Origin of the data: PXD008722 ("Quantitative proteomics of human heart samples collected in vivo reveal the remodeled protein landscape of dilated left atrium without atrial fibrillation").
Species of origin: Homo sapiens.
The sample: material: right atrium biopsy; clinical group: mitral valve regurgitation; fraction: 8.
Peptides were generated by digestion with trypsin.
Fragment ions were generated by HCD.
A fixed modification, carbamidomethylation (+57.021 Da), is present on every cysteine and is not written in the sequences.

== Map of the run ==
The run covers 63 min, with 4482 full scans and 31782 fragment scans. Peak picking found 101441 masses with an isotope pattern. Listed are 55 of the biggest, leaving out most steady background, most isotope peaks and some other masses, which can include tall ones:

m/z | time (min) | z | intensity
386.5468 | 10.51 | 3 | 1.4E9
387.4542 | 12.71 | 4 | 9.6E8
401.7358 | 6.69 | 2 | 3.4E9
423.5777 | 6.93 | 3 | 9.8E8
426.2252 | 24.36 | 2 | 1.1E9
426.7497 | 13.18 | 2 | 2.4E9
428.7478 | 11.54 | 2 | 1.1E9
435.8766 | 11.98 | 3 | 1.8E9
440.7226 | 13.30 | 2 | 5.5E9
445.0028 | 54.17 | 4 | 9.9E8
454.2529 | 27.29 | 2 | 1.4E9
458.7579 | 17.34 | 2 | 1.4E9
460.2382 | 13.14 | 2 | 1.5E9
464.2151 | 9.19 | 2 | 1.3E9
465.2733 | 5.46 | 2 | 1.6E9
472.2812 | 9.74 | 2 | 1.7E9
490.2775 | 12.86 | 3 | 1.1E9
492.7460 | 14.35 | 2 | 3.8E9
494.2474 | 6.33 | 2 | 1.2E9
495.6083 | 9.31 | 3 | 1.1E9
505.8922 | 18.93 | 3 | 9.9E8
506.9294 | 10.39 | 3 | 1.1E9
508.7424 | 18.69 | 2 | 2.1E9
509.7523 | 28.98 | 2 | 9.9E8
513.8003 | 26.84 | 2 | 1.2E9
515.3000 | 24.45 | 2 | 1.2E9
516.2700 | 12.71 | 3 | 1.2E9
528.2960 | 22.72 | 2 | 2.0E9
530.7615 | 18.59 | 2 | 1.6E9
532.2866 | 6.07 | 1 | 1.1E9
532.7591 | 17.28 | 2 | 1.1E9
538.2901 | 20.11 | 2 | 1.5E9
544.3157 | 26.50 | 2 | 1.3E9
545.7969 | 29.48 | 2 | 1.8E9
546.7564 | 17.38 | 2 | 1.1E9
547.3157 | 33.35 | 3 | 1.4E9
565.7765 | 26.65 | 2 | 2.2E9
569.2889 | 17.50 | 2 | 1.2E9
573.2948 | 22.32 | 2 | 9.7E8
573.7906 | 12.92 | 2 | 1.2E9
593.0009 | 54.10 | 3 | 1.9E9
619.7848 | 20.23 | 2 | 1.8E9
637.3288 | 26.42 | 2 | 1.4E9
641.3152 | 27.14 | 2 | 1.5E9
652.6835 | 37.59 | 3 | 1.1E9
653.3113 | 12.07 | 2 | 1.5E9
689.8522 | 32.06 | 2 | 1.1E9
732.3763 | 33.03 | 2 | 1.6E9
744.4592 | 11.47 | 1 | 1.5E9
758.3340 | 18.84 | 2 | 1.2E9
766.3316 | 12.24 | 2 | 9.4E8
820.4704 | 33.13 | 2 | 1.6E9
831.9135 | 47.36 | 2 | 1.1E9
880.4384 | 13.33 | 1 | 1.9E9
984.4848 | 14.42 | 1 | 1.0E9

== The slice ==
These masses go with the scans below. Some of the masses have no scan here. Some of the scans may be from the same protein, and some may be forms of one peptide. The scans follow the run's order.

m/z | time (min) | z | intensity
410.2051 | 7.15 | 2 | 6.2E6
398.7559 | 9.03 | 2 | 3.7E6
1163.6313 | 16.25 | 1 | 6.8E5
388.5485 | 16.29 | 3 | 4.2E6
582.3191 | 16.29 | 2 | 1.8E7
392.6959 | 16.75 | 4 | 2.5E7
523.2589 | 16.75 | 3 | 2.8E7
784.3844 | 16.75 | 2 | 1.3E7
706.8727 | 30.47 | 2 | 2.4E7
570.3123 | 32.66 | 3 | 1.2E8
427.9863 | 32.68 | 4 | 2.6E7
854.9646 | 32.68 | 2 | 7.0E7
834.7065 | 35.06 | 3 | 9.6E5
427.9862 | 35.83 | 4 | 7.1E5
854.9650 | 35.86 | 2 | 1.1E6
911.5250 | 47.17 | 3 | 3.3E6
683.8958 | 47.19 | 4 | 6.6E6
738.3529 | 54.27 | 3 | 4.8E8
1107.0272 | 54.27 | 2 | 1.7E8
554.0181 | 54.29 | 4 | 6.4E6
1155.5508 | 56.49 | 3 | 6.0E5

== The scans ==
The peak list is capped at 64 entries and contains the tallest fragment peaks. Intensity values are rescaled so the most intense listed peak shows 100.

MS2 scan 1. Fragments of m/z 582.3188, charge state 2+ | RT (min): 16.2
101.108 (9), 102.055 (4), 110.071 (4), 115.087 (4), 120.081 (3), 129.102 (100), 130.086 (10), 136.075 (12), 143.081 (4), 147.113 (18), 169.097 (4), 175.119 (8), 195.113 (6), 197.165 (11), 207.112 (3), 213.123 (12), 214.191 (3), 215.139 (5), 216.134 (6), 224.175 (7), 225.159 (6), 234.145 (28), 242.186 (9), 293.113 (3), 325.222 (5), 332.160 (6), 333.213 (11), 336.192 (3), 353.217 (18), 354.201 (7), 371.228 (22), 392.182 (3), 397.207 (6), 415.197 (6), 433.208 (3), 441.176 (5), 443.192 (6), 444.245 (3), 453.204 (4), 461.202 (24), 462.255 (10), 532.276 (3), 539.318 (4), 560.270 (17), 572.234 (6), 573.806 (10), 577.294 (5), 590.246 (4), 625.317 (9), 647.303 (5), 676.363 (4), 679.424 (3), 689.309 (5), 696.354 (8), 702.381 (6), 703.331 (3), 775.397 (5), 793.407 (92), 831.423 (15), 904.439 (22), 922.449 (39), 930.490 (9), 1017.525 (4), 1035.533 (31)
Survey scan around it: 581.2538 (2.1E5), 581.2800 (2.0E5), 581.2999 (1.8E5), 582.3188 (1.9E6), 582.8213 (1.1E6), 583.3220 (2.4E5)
Explained peaks: 147.113 [y1], 234.145 [y2], 333.213 [y3], 462.255 [y4], 625.317 [y5], 696.354 [y6], 793.407 [y7], 397.207 [y7++], 922.449 [y8], 1035.533 [y9], 242.186 [b2], 371.228 [b3], 539.318 [b5], 702.381 [b6], 831.423 [b7], 930.490 [b8], 1017.525 [b9], 129.102 [y1-H2O], 130.086 [y1-NH3], 216.134 [y2-H2O], 444.245 [y4-H2O], 775.397 [y7-H2O], 904.439 [y8-H2O], 224.175 [b2-H2O], 225.159 [b2-NH3], 353.217 [b3-H2O], 354.201 [b3-NH3], 101.108 [a1], 214.191 [a2], 573.806 [p-NH3++], 169.097 [int(PA)], 293.113 [int(YQ[Deamidated])], 332.160 [int(PAY)], 392.182 [int(YQ[Deamidated]V)], 461.202 [int(EPAY)], 560.270 [int(PAYQ[Deamidated]V)], 647.303 [int(PAYQ[Deamidated]VS)], 102.055 [E immonium], 136.075 [Y immonium]
First choice: KLEPAYQ[Deamidated]VSK, confident, 99%

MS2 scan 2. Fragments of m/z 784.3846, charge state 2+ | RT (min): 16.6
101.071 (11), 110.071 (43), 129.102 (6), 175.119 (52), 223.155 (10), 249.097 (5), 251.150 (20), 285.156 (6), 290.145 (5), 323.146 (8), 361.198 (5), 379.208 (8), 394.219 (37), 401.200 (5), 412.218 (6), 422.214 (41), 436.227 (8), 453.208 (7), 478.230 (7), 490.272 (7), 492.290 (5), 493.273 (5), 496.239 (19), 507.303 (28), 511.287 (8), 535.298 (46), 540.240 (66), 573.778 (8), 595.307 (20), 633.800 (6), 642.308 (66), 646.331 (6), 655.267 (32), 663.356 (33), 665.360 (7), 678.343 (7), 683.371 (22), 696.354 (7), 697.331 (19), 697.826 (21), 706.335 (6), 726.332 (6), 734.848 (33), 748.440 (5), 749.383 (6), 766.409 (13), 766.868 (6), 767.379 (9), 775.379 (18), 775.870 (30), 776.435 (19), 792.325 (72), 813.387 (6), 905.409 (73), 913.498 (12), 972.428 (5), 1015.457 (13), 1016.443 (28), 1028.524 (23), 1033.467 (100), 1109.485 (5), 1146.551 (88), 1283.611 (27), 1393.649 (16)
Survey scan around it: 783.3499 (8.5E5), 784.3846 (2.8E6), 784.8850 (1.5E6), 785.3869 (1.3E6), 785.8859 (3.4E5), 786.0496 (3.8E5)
Explained peaks: 175.119 [y1], 290.145 [y2], 453.208 [y3], 540.240 [y4], 655.267 [y5], 792.325 [y6], 905.409 [y7], 1033.467 [y8], 1146.551 [y9], 573.778 [y9++], 1283.611 [y10], 642.308 [y10++], 706.335 [y11++], 734.848 [y12++], 285.156 [b3], 422.214 [b4], 535.298 [b5], 663.356 [b6], 776.435 [b7], 913.498 [b8], 1028.524 [b9], 1393.649 [b12], 697.331 [b12++], 1015.457 [y8-H2O], 1016.443 [y8-NH3], 633.800 [y10-NH3++], 697.826 [y11-NH3++], 726.332 [y12-NH3++], 646.331 [b6-NH3], 129.102 [a2], 394.219 [a4], 507.303 [a5], 748.440 [a7], 775.379 [p-H2O++], 775.870 [p-NH3++], 223.155 [int(HL-CO)], 251.150 [int(HL)], 323.146 [int(GQH)], 379.208 [int(QHL)], 436.227 [int(GQHL)], 492.290 [int(HLQL)], 101.071 [Q immonium], 110.071 [H immonium]
First choice: VGQHLQLHDSYDR, confident, 99%

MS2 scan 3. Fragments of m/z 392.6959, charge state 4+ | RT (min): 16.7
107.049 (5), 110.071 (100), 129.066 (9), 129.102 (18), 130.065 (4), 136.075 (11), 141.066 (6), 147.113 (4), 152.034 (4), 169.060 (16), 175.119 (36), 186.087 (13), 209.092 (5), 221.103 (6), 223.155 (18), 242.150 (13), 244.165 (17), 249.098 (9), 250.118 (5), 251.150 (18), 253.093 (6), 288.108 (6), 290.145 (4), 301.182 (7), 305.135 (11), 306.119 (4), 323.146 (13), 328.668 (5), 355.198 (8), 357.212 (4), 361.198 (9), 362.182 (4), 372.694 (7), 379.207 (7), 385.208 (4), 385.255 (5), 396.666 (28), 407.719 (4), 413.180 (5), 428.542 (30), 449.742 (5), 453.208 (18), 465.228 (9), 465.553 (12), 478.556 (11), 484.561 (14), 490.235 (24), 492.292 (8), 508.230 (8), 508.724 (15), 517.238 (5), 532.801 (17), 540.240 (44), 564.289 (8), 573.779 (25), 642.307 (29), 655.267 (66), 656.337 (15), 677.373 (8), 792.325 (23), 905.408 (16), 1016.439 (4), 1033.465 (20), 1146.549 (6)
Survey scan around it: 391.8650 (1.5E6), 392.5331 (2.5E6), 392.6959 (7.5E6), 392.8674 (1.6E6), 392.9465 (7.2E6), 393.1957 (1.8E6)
Same neutral mass as scan 2, at another charge and at about the same time. Recurring here: scan 2's y4, y5, y6, y7, y8, y9, y9++ and y10++.
Explained peaks: 175.119 [y1], 290.145 [y2], 453.208 [y3], 540.240 [y4], 655.267 [y5], 792.325 [y6], 396.666 [y6++], 905.408 [y7], 1033.465 [y8], 517.238 [y8++], 1146.549 [y9], 573.779 [y9++], 642.307 [y10++], 428.542 [y10+++], 490.235 [y12+++], 1016.439 [y8-NH3], 508.230 [y8-H2O++], 508.724 [y8-NH3++], 129.102 [a2], 186.087 [int(GQ)], 223.155 [int(HL-CO)], 242.150 [int(LQ)], 251.150 [int(HL)], 253.093 [int(HD)], 323.146 [int(GQH)], 379.207 [int(QHL)], 492.292 [int(HLQL)], 110.071 [H immonium], 136.075 [Y immonium]
First choice: VGQHLQLHDSYDR, confident, 99%

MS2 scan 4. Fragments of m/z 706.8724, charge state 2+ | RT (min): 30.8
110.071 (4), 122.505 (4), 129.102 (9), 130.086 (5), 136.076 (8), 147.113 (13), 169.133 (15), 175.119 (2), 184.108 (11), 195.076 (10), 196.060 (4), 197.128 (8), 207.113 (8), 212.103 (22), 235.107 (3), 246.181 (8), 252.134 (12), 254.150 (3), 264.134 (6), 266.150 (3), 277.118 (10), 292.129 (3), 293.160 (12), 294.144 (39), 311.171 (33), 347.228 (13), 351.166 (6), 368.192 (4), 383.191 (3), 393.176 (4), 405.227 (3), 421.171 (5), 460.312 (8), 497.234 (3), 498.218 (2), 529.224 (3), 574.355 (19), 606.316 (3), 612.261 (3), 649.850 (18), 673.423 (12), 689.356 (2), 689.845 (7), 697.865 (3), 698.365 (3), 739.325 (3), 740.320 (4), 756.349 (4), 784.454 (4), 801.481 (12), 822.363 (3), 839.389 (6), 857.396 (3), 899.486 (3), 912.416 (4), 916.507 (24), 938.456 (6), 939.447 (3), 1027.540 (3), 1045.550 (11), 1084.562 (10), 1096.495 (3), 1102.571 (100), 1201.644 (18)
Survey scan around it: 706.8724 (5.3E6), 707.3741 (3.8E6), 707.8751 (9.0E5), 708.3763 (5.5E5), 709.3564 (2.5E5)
Explained peaks: 147.113 [y1], 246.181 [y2], 347.228 [y3], 460.312 [y4], 574.355 [y5], 673.423 [y6], 801.481 [y7], 916.507 [y8], 1045.550 [y9], 1102.571 [y10], 1201.644 [y11], 649.850 [y12++], 212.103 [b2], 311.171 [b3], 368.192 [b4], 497.234 [b5], 612.261 [b6], 740.320 [b7], 839.389 [b8], 129.102 [y1-H2O], 130.086 [y1-NH3], 784.454 [y7-NH3], 899.486 [y8-NH3], 1027.540 [y9-H2O], 1084.562 [y10-H2O], 195.076 [b2-NH3], 293.160 [b3-H2O], 294.144 [b3-NH3], 351.166 [b4-NH3], 822.363 [b8-NH3], 184.108 [a2], 697.865 [p-H2O++], 169.133 [int(PV-CO)], 197.128 [int(PV)], 254.150 [int(PVG)], 383.191 [int(PVGE)], 498.218 [int(PVGED)], 698.365 [p-H2O++ M+1]
First choice: NPVGEDQVNLTVK, confident, 99%

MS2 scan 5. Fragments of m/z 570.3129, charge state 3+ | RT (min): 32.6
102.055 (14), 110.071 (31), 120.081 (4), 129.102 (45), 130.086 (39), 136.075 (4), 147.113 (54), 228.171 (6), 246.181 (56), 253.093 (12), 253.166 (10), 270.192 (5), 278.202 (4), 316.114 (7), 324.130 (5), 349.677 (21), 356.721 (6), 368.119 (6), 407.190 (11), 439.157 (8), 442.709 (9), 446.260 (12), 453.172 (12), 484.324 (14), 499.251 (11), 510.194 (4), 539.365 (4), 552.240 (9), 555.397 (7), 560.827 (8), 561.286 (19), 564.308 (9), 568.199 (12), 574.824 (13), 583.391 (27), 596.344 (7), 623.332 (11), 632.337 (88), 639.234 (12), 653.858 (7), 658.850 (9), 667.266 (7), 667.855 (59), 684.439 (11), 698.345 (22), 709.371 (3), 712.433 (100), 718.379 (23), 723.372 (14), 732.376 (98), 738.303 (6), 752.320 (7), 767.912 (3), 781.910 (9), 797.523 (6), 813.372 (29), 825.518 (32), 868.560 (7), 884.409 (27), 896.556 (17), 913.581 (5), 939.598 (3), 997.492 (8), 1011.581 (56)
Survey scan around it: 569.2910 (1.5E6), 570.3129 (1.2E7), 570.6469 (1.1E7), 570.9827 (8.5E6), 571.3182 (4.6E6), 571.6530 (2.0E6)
Explained peaks: 147.113 [y1], 246.181 [y2], 446.260 [y4], 561.286 [y5], 698.345 [y6], 349.677 [y6++], 813.372 [y7], 407.190 [y7++], 884.409 [y8], 442.709 [y8++], 997.492 [y9], 499.251 [y9++], 270.192 [b2], 484.324 [b4], 583.391 [b5], 712.433 [b6], 356.721 [b6++], 825.518 [b7], 896.556 [b8], 1011.581 [b9], 574.824 [b10++], 632.337 [b11++], 667.855 [b12++], 732.376 [b13++], 781.910 [b14++], 129.102 [y1-H2O], 130.086 [y1-NH3], 228.171 [y2-H2O], 253.166 [b2-NH3], 623.332 [b11-H2O++], 658.850 [b12-H2O++], 723.372 [b13-H2O++], 555.397 [a5], 684.439 [a6], 797.523 [a7], 868.560 [a8], 564.308 [p-H2O+++], 253.093 [int(DH)], 316.114 [int(DAE)], 324.130 [int(ADH)], 368.119 [int(DHD)], 439.157 [int(ADHD)], 453.172 [int(HDAE)], 102.055 [E immonium], 110.071 [H immonium]
First choice: IRLTVELADHDAEVK, confident, 99%

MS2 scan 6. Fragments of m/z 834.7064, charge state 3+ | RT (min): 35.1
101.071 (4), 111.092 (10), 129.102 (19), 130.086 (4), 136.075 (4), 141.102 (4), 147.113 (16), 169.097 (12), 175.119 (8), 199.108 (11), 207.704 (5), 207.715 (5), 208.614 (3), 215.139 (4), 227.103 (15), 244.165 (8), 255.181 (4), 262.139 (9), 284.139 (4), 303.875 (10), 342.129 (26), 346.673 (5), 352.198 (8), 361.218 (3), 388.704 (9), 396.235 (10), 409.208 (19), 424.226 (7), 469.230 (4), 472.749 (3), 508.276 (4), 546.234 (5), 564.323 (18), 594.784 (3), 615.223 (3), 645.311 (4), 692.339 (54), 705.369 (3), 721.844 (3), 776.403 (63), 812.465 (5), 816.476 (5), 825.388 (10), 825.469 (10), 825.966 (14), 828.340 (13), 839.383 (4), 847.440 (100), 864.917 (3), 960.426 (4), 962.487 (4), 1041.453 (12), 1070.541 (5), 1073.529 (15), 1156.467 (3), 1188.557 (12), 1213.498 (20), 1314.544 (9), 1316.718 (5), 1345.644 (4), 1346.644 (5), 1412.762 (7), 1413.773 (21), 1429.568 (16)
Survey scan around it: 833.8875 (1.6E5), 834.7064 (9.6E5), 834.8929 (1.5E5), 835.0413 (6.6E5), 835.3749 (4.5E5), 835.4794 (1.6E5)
Explained peaks: 147.113 [y1], 262.139 [y2], 409.208 [y3], 508.276 [y4], 839.383 [y6], 1041.453 [y8], 1156.467 [y9], 1213.498 [y10], 1314.544 [y11], 1429.568 [y12], 828.340 [y14++], 169.097 [b2], 396.235 [b4], 564.323 [b6], 776.403 [b8], 388.704 [b8++], 847.440 [b9], 424.226 [b9++], 472.749 [b10++], 1073.529 [b11], 1188.557 [b12], 594.784 [b12++], 645.311 [b13++], 1346.644 [b14], 129.102 [y1-H2O], 130.086 [y1-NH3], 692.339 [y5-H2O], 346.673 [y5-H2O++], 141.102 [a2], 199.108 [int(PE-CO)], 227.103 [int(PE)], 342.129 [int(PED)], 615.223 [int(PEDTGD)]
First choice: APARPAPDAPEDTGDSDEW[Oxidation]VFDK, likely, 70%

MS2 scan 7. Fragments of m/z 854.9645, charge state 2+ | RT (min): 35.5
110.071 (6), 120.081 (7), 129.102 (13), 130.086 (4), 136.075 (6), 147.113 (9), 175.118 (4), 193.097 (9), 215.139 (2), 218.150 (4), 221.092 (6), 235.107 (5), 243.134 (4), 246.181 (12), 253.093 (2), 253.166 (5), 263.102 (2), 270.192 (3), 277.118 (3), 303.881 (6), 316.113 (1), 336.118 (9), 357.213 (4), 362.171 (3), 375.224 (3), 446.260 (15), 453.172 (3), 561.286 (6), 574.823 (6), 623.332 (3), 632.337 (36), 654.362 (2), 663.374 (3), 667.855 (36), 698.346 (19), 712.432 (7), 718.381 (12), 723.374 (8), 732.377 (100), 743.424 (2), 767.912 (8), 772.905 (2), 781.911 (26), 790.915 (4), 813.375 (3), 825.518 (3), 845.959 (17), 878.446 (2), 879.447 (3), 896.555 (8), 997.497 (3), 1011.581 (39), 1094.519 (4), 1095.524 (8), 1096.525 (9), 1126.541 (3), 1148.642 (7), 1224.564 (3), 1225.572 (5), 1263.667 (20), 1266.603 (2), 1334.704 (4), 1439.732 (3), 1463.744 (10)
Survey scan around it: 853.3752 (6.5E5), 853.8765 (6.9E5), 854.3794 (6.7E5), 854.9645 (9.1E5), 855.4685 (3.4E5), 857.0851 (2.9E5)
The same neutral mass as scan 5, in a different charge state, but 3 min later. Recurring here: that scan's b14++, y1, y2, y4, y5, y6, y7 and y9.
Explained peaks: 147.113 [y1], 246.181 [y2], 375.224 [y3], 446.260 [y4], 561.286 [y5], 698.346 [y6], 813.375 [y7], 997.497 [y9], 1126.541 [y10], 1439.732 [y13], 270.192 [b2], 712.432 [b6], 825.518 [b7], 896.555 [b8], 1011.581 [b9], 1148.642 [b10], 574.823 [b10++], 1263.667 [b11], 632.337 [b11++], 1334.704 [b12], 667.855 [b12++], 1463.744 [b13], 732.377 [b13++], 781.911 [b14++], 129.102 [y1-H2O], 130.086 [y1-NH3], 357.213 [y3-H2O], 253.166 [b2-NH3], 623.332 [b11-H2O++], 723.374 [b13-H2O++], 772.905 [b14-H2O++], 845.959 [p-H2O++], 215.139 [int(LT)], 243.134 [int(EL)], 253.093 [int(DH)], 316.113 [int(DAE)], 453.172 [int(HDAE)], 110.071 [H immonium]
First choice: IRLTVELADHDAEVK, confident, 99%

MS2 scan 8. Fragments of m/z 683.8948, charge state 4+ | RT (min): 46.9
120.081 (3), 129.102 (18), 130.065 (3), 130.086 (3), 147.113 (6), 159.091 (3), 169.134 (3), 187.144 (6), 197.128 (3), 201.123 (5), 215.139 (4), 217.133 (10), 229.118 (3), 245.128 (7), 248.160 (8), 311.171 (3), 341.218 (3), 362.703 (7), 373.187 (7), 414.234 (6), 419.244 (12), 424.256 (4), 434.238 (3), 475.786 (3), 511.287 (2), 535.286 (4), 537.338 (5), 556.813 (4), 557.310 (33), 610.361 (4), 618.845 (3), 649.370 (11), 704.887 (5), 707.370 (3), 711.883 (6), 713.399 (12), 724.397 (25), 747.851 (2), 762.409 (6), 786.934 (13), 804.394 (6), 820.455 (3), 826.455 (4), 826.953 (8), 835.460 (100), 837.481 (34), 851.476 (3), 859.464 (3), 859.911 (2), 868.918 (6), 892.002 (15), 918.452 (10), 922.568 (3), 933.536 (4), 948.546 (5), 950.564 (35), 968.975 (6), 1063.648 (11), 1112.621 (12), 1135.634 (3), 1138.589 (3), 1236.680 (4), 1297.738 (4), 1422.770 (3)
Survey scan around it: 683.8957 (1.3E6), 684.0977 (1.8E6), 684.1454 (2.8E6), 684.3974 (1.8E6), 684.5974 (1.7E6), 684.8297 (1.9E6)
Explained peaks: 147.113 [y1], 248.160 [y2], 434.238 [y3], 535.286 [y4], 762.409 [y6], 859.464 [y7], 1112.621 [y9], 556.813 [y9++], 1297.738 [y11], 649.370 [y11++], 713.399 [y12++], 786.934 [y13++], 835.460 [y14++], 557.310 [y14+++], 892.002 [y15++], 948.546 [y16++], 414.234 [b4], 511.287 [b5], 610.361 [b6], 724.397 [b7], 362.703 [b7++], 837.481 [b8], 419.244 [b8++], 950.564 [b9], 475.786 [b9++], 1063.648 [b10], 129.102 [y1-H2O], 130.086 [y1-NH3], 704.887 [y12-NH3++], 826.455 [y14-H2O++], 826.953 [y14-NH3++], 707.370 [b7-NH3], 820.455 [b8-NH3], 933.536 [b9-NH3], 922.568 [a9], 169.134 [int(PV-CO)], 197.128 [int(PV)], 201.123 [int(VT)], 217.133 [int(PF-CO)], 245.128 [int(PF)], 311.171 [int(PVN)], 341.218 [int(NLL)], 373.187 [int(PFQ)], 424.256 [int(PVNL)], 537.338 [int(PVNLL)], 120.081 [F immonium], 159.091 [W immonium]
First choice: KVGEPVNLLIPFQGKPRPQVTWTK, confident, 99%

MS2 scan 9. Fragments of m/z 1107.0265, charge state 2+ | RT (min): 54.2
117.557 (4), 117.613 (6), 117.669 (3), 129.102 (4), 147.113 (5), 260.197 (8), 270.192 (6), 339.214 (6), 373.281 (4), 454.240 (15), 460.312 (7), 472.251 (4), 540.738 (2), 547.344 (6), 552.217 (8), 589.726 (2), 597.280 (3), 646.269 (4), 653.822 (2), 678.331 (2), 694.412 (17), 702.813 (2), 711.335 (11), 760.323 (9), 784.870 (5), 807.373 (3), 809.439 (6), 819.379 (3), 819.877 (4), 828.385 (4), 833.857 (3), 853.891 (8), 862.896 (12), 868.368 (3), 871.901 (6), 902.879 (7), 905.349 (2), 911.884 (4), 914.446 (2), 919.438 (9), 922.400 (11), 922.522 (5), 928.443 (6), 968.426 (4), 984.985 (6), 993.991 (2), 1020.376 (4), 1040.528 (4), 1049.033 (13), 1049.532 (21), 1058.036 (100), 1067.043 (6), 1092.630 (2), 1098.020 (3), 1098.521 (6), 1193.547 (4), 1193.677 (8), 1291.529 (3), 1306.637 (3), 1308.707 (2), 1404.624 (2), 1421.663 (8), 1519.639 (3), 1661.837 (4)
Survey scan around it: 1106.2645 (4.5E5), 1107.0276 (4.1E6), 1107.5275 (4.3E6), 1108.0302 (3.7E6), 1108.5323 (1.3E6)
Explained peaks: 147.113 [y1], 260.197 [y2], 373.281 [y3], 460.312 [y4], 547.344 [y5], 694.412 [y6], 809.439 [y7], 922.522 [y8], 1092.630 [y10], 1193.677 [y11], 1308.707 [y12], 1661.837 [y15], 270.192 [b2], 552.217 [b4], 905.349 [b7], 1020.376 [b8], 589.726 [b10++], 1291.529 [b11], 646.269 [b11++], 1404.624 [b12], 702.813 [b12++], 1519.639 [b13], 760.323 [b13++], 833.857 [b14++], 129.102 [y1-H2O], 339.214 [b3-H3PO4], 454.240 [b4-H3PO4], 678.331 [b6-H3PO4], 807.373 [b7-H3PO4], 922.400 [b8-H3PO4], 540.738 [b10-H3PO4++], 1193.547 [b11-H3PO4], 597.280 [b11-H3PO4++], 1306.637 [b12-H3PO4], 653.822 [b12-H3PO4++], 1421.663 [b13-H3PO4], 711.335 [b13-H3PO4++], 784.870 [b14-H3PO4++], 828.385 [b15-H3PO4++], 868.368 [b15-H2O++], 871.901 [b16-H3PO4++], 911.884 [b16-H2O++], 928.443 [b17-H3PO4++], 968.426 [b17-H2O++], 984.985 [b18-H3PO4++], 1058.036 [p-H3PO4++], 1098.020 [p-H2O++], 1098.521 [p-NH3++]
First choice: RIS[Phospho]DSHEDTGILDFSSLLK, probable, 95%

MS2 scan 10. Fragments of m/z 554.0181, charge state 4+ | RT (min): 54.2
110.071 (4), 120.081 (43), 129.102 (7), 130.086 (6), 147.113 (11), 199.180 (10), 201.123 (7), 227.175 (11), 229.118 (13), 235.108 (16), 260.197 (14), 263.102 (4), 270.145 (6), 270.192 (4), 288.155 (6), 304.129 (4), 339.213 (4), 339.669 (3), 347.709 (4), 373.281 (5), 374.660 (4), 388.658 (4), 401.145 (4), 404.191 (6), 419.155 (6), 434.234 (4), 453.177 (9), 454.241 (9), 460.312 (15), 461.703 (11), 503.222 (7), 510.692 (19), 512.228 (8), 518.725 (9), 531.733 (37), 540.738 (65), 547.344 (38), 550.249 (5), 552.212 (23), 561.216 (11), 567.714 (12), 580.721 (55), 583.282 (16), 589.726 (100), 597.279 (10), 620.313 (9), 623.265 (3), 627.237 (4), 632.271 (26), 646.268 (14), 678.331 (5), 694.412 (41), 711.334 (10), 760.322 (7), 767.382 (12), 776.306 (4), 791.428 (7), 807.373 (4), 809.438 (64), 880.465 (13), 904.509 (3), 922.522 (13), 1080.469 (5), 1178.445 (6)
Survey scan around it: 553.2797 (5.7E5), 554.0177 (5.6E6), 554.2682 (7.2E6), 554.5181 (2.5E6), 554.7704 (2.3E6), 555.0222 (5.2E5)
The same neutral mass as scan 9, at another charge and at about the same time. The peaks in common include scan 9's y1, y2, y3, y4, y5, y6, y7 and y8.
Explained peaks: 147.113 [y1], 260.197 [y2], 373.281 [y3], 460.312 [y4], 547.344 [y5], 694.412 [y6], 347.709 [y6++], 809.438 [y7], 922.522 [y8], 270.192 [b2], 552.212 [b4], 776.306 [b6], 388.658 [b6++], 453.177 [b7++], 510.692 [b8++], 561.216 [b9++], 1178.445 [b10], 589.726 [b10++], 646.268 [b11++], 760.322 [b13++], 129.102 [y1-H2O], 130.086 [y1-NH3], 791.428 [y7-H2O], 904.509 [y8-H2O], 339.213 [b3-H3PO4], 454.241 [b4-H3PO4], 678.331 [b6-H3PO4], 339.669 [b6-H3PO4++], 807.373 [b7-H3PO4], 404.191 [b7-H3PO4++], 461.703 [b8-H3PO4++], 512.228 [b9-H3PO4++], 1080.469 [b10-H3PO4], 540.738 [b10-H3PO4++], 580.721 [b10-H2O++], 597.279 [b11-H3PO4++], 711.334 [b13-H3PO4++], 199.180 [int(IL-CO)], 201.123 [int(SL)], 227.175 [int(IL)], 229.118 [int(LD)], 235.108 [int(FS)], 263.102 [int(DF)], 270.145 [int(SSL-H2O)], 288.155 [int(SSL)], 110.071 [H immonium], 120.081 [F immonium]
First choice: RIS[Phospho]DSHEDTGILDFSSLLK, probable, 95%

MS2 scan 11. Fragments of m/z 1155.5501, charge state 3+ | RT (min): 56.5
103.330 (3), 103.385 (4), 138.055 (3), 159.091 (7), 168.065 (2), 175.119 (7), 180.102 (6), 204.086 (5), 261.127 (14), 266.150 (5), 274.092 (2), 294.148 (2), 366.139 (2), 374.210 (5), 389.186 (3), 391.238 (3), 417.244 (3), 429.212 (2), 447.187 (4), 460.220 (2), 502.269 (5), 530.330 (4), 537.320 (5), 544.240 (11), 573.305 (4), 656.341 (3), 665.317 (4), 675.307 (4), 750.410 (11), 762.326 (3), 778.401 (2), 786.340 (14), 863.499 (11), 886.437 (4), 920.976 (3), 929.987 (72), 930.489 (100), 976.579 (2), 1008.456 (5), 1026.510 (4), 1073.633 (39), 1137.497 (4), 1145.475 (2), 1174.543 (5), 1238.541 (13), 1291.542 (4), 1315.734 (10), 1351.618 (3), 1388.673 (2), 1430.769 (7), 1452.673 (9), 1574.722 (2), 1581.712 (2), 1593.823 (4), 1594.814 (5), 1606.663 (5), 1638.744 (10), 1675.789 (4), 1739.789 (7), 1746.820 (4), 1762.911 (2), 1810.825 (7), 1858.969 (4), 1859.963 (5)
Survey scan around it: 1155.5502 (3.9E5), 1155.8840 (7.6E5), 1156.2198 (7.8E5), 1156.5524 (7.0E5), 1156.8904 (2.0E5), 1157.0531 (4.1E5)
Explained peaks: 175.119 [y1], 417.244 [y3], 530.330 [y4], 750.410 [y6], 863.499 [y7], 976.579 [y8], 1073.633 [y9], 537.320 [y9++], 1315.734 [y12], 1430.769 [y13], 1593.823 [y14], 1858.969 [y17], 929.987 [y17++], 1291.542 [b12], 1606.663 [b14], 920.976 [y17-H2O++], 1145.475 [b11-H2O], 266.150 [int(PPA)], 429.212 [int(PPAY)], 447.187 [int(PAYD)], 544.240 [int(PPAYD)], 159.091 [W immonium], 930.489 [y17++ M+1], 1594.814 [y14 M+1], 1859.963 [y17 M+1]
First choice: ISN[Deamidated]VGEDSCTVQWEPPAYDGGQPILGYILER, possible, 60%; or ISNVGEDSCTVQ[Deamidated]WEPPAYDGGQPILGYILER, unlikely, 10%
These differ only in where the modification sits.

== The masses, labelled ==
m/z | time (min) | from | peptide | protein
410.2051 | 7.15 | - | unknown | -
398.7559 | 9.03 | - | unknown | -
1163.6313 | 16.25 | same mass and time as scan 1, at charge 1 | KLEPAYQ[Deamidated]VSK | MYBPC3
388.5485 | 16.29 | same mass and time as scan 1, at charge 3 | KLEPAYQ[Deamidated]VSK | MYBPC3
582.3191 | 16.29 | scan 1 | KLEPAYQ[Deamidated]VSK | MYBPC3
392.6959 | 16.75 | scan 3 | VGQHLQLHDSYDR | MYBPC3
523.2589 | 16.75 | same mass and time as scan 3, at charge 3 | VGQHLQLHDSYDR | MYBPC3
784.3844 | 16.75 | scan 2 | VGQHLQLHDSYDR | MYBPC3
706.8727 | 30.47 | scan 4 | NPVGEDQVNLTVK | MYBPC3
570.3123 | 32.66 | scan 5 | IRLTVELADHDAEVK | MYBPC3
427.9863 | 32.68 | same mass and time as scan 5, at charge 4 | IRLTVELADHDAEVK | MYBPC3
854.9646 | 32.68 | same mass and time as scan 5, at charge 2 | IRLTVELADHDAEVK | MYBPC3
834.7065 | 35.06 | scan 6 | APARPAPDAPEDTGDSDEW[Oxidation]VFDK (uncertain) | MYBPC3, if the peptide is right
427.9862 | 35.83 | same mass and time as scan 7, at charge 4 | IRLTVELADHDAEVK | MYBPC3
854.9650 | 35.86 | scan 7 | IRLTVELADHDAEVK | MYBPC3
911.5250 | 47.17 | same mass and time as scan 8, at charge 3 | KVGEPVNLLIPFQGKPRPQVTWTK | MYBPC3
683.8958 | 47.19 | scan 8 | KVGEPVNLLIPFQGKPRPQVTWTK | MYBPC3
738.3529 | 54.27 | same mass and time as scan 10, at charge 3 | RIS[Phospho]DSHEDTGILDFSSLLK | MYBPC3
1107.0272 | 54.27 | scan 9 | RIS[Phospho]DSHEDTGILDFSSLLK | MYBPC3
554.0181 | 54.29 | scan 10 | RIS[Phospho]DSHEDTGILDFSSLLK | MYBPC3
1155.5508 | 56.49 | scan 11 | ISN[Deamidated]VGEDSCTVQWEPPAYDGGQPILGYILER (uncertain) | MYBPC3, if the peptide is right

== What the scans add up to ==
- Scans 1, 2, 3, 4, 5, 7, 8, 9 and 10: 6 peptides of Myosin-binding protein C, cardiac-type (MYBPC3, Q14896). These scans cover residues 203-215, 282-300, 368-377, 381-395, 755-767 and 986-1009 of its 1274 residues. Scans 6 and 11 may belong here too.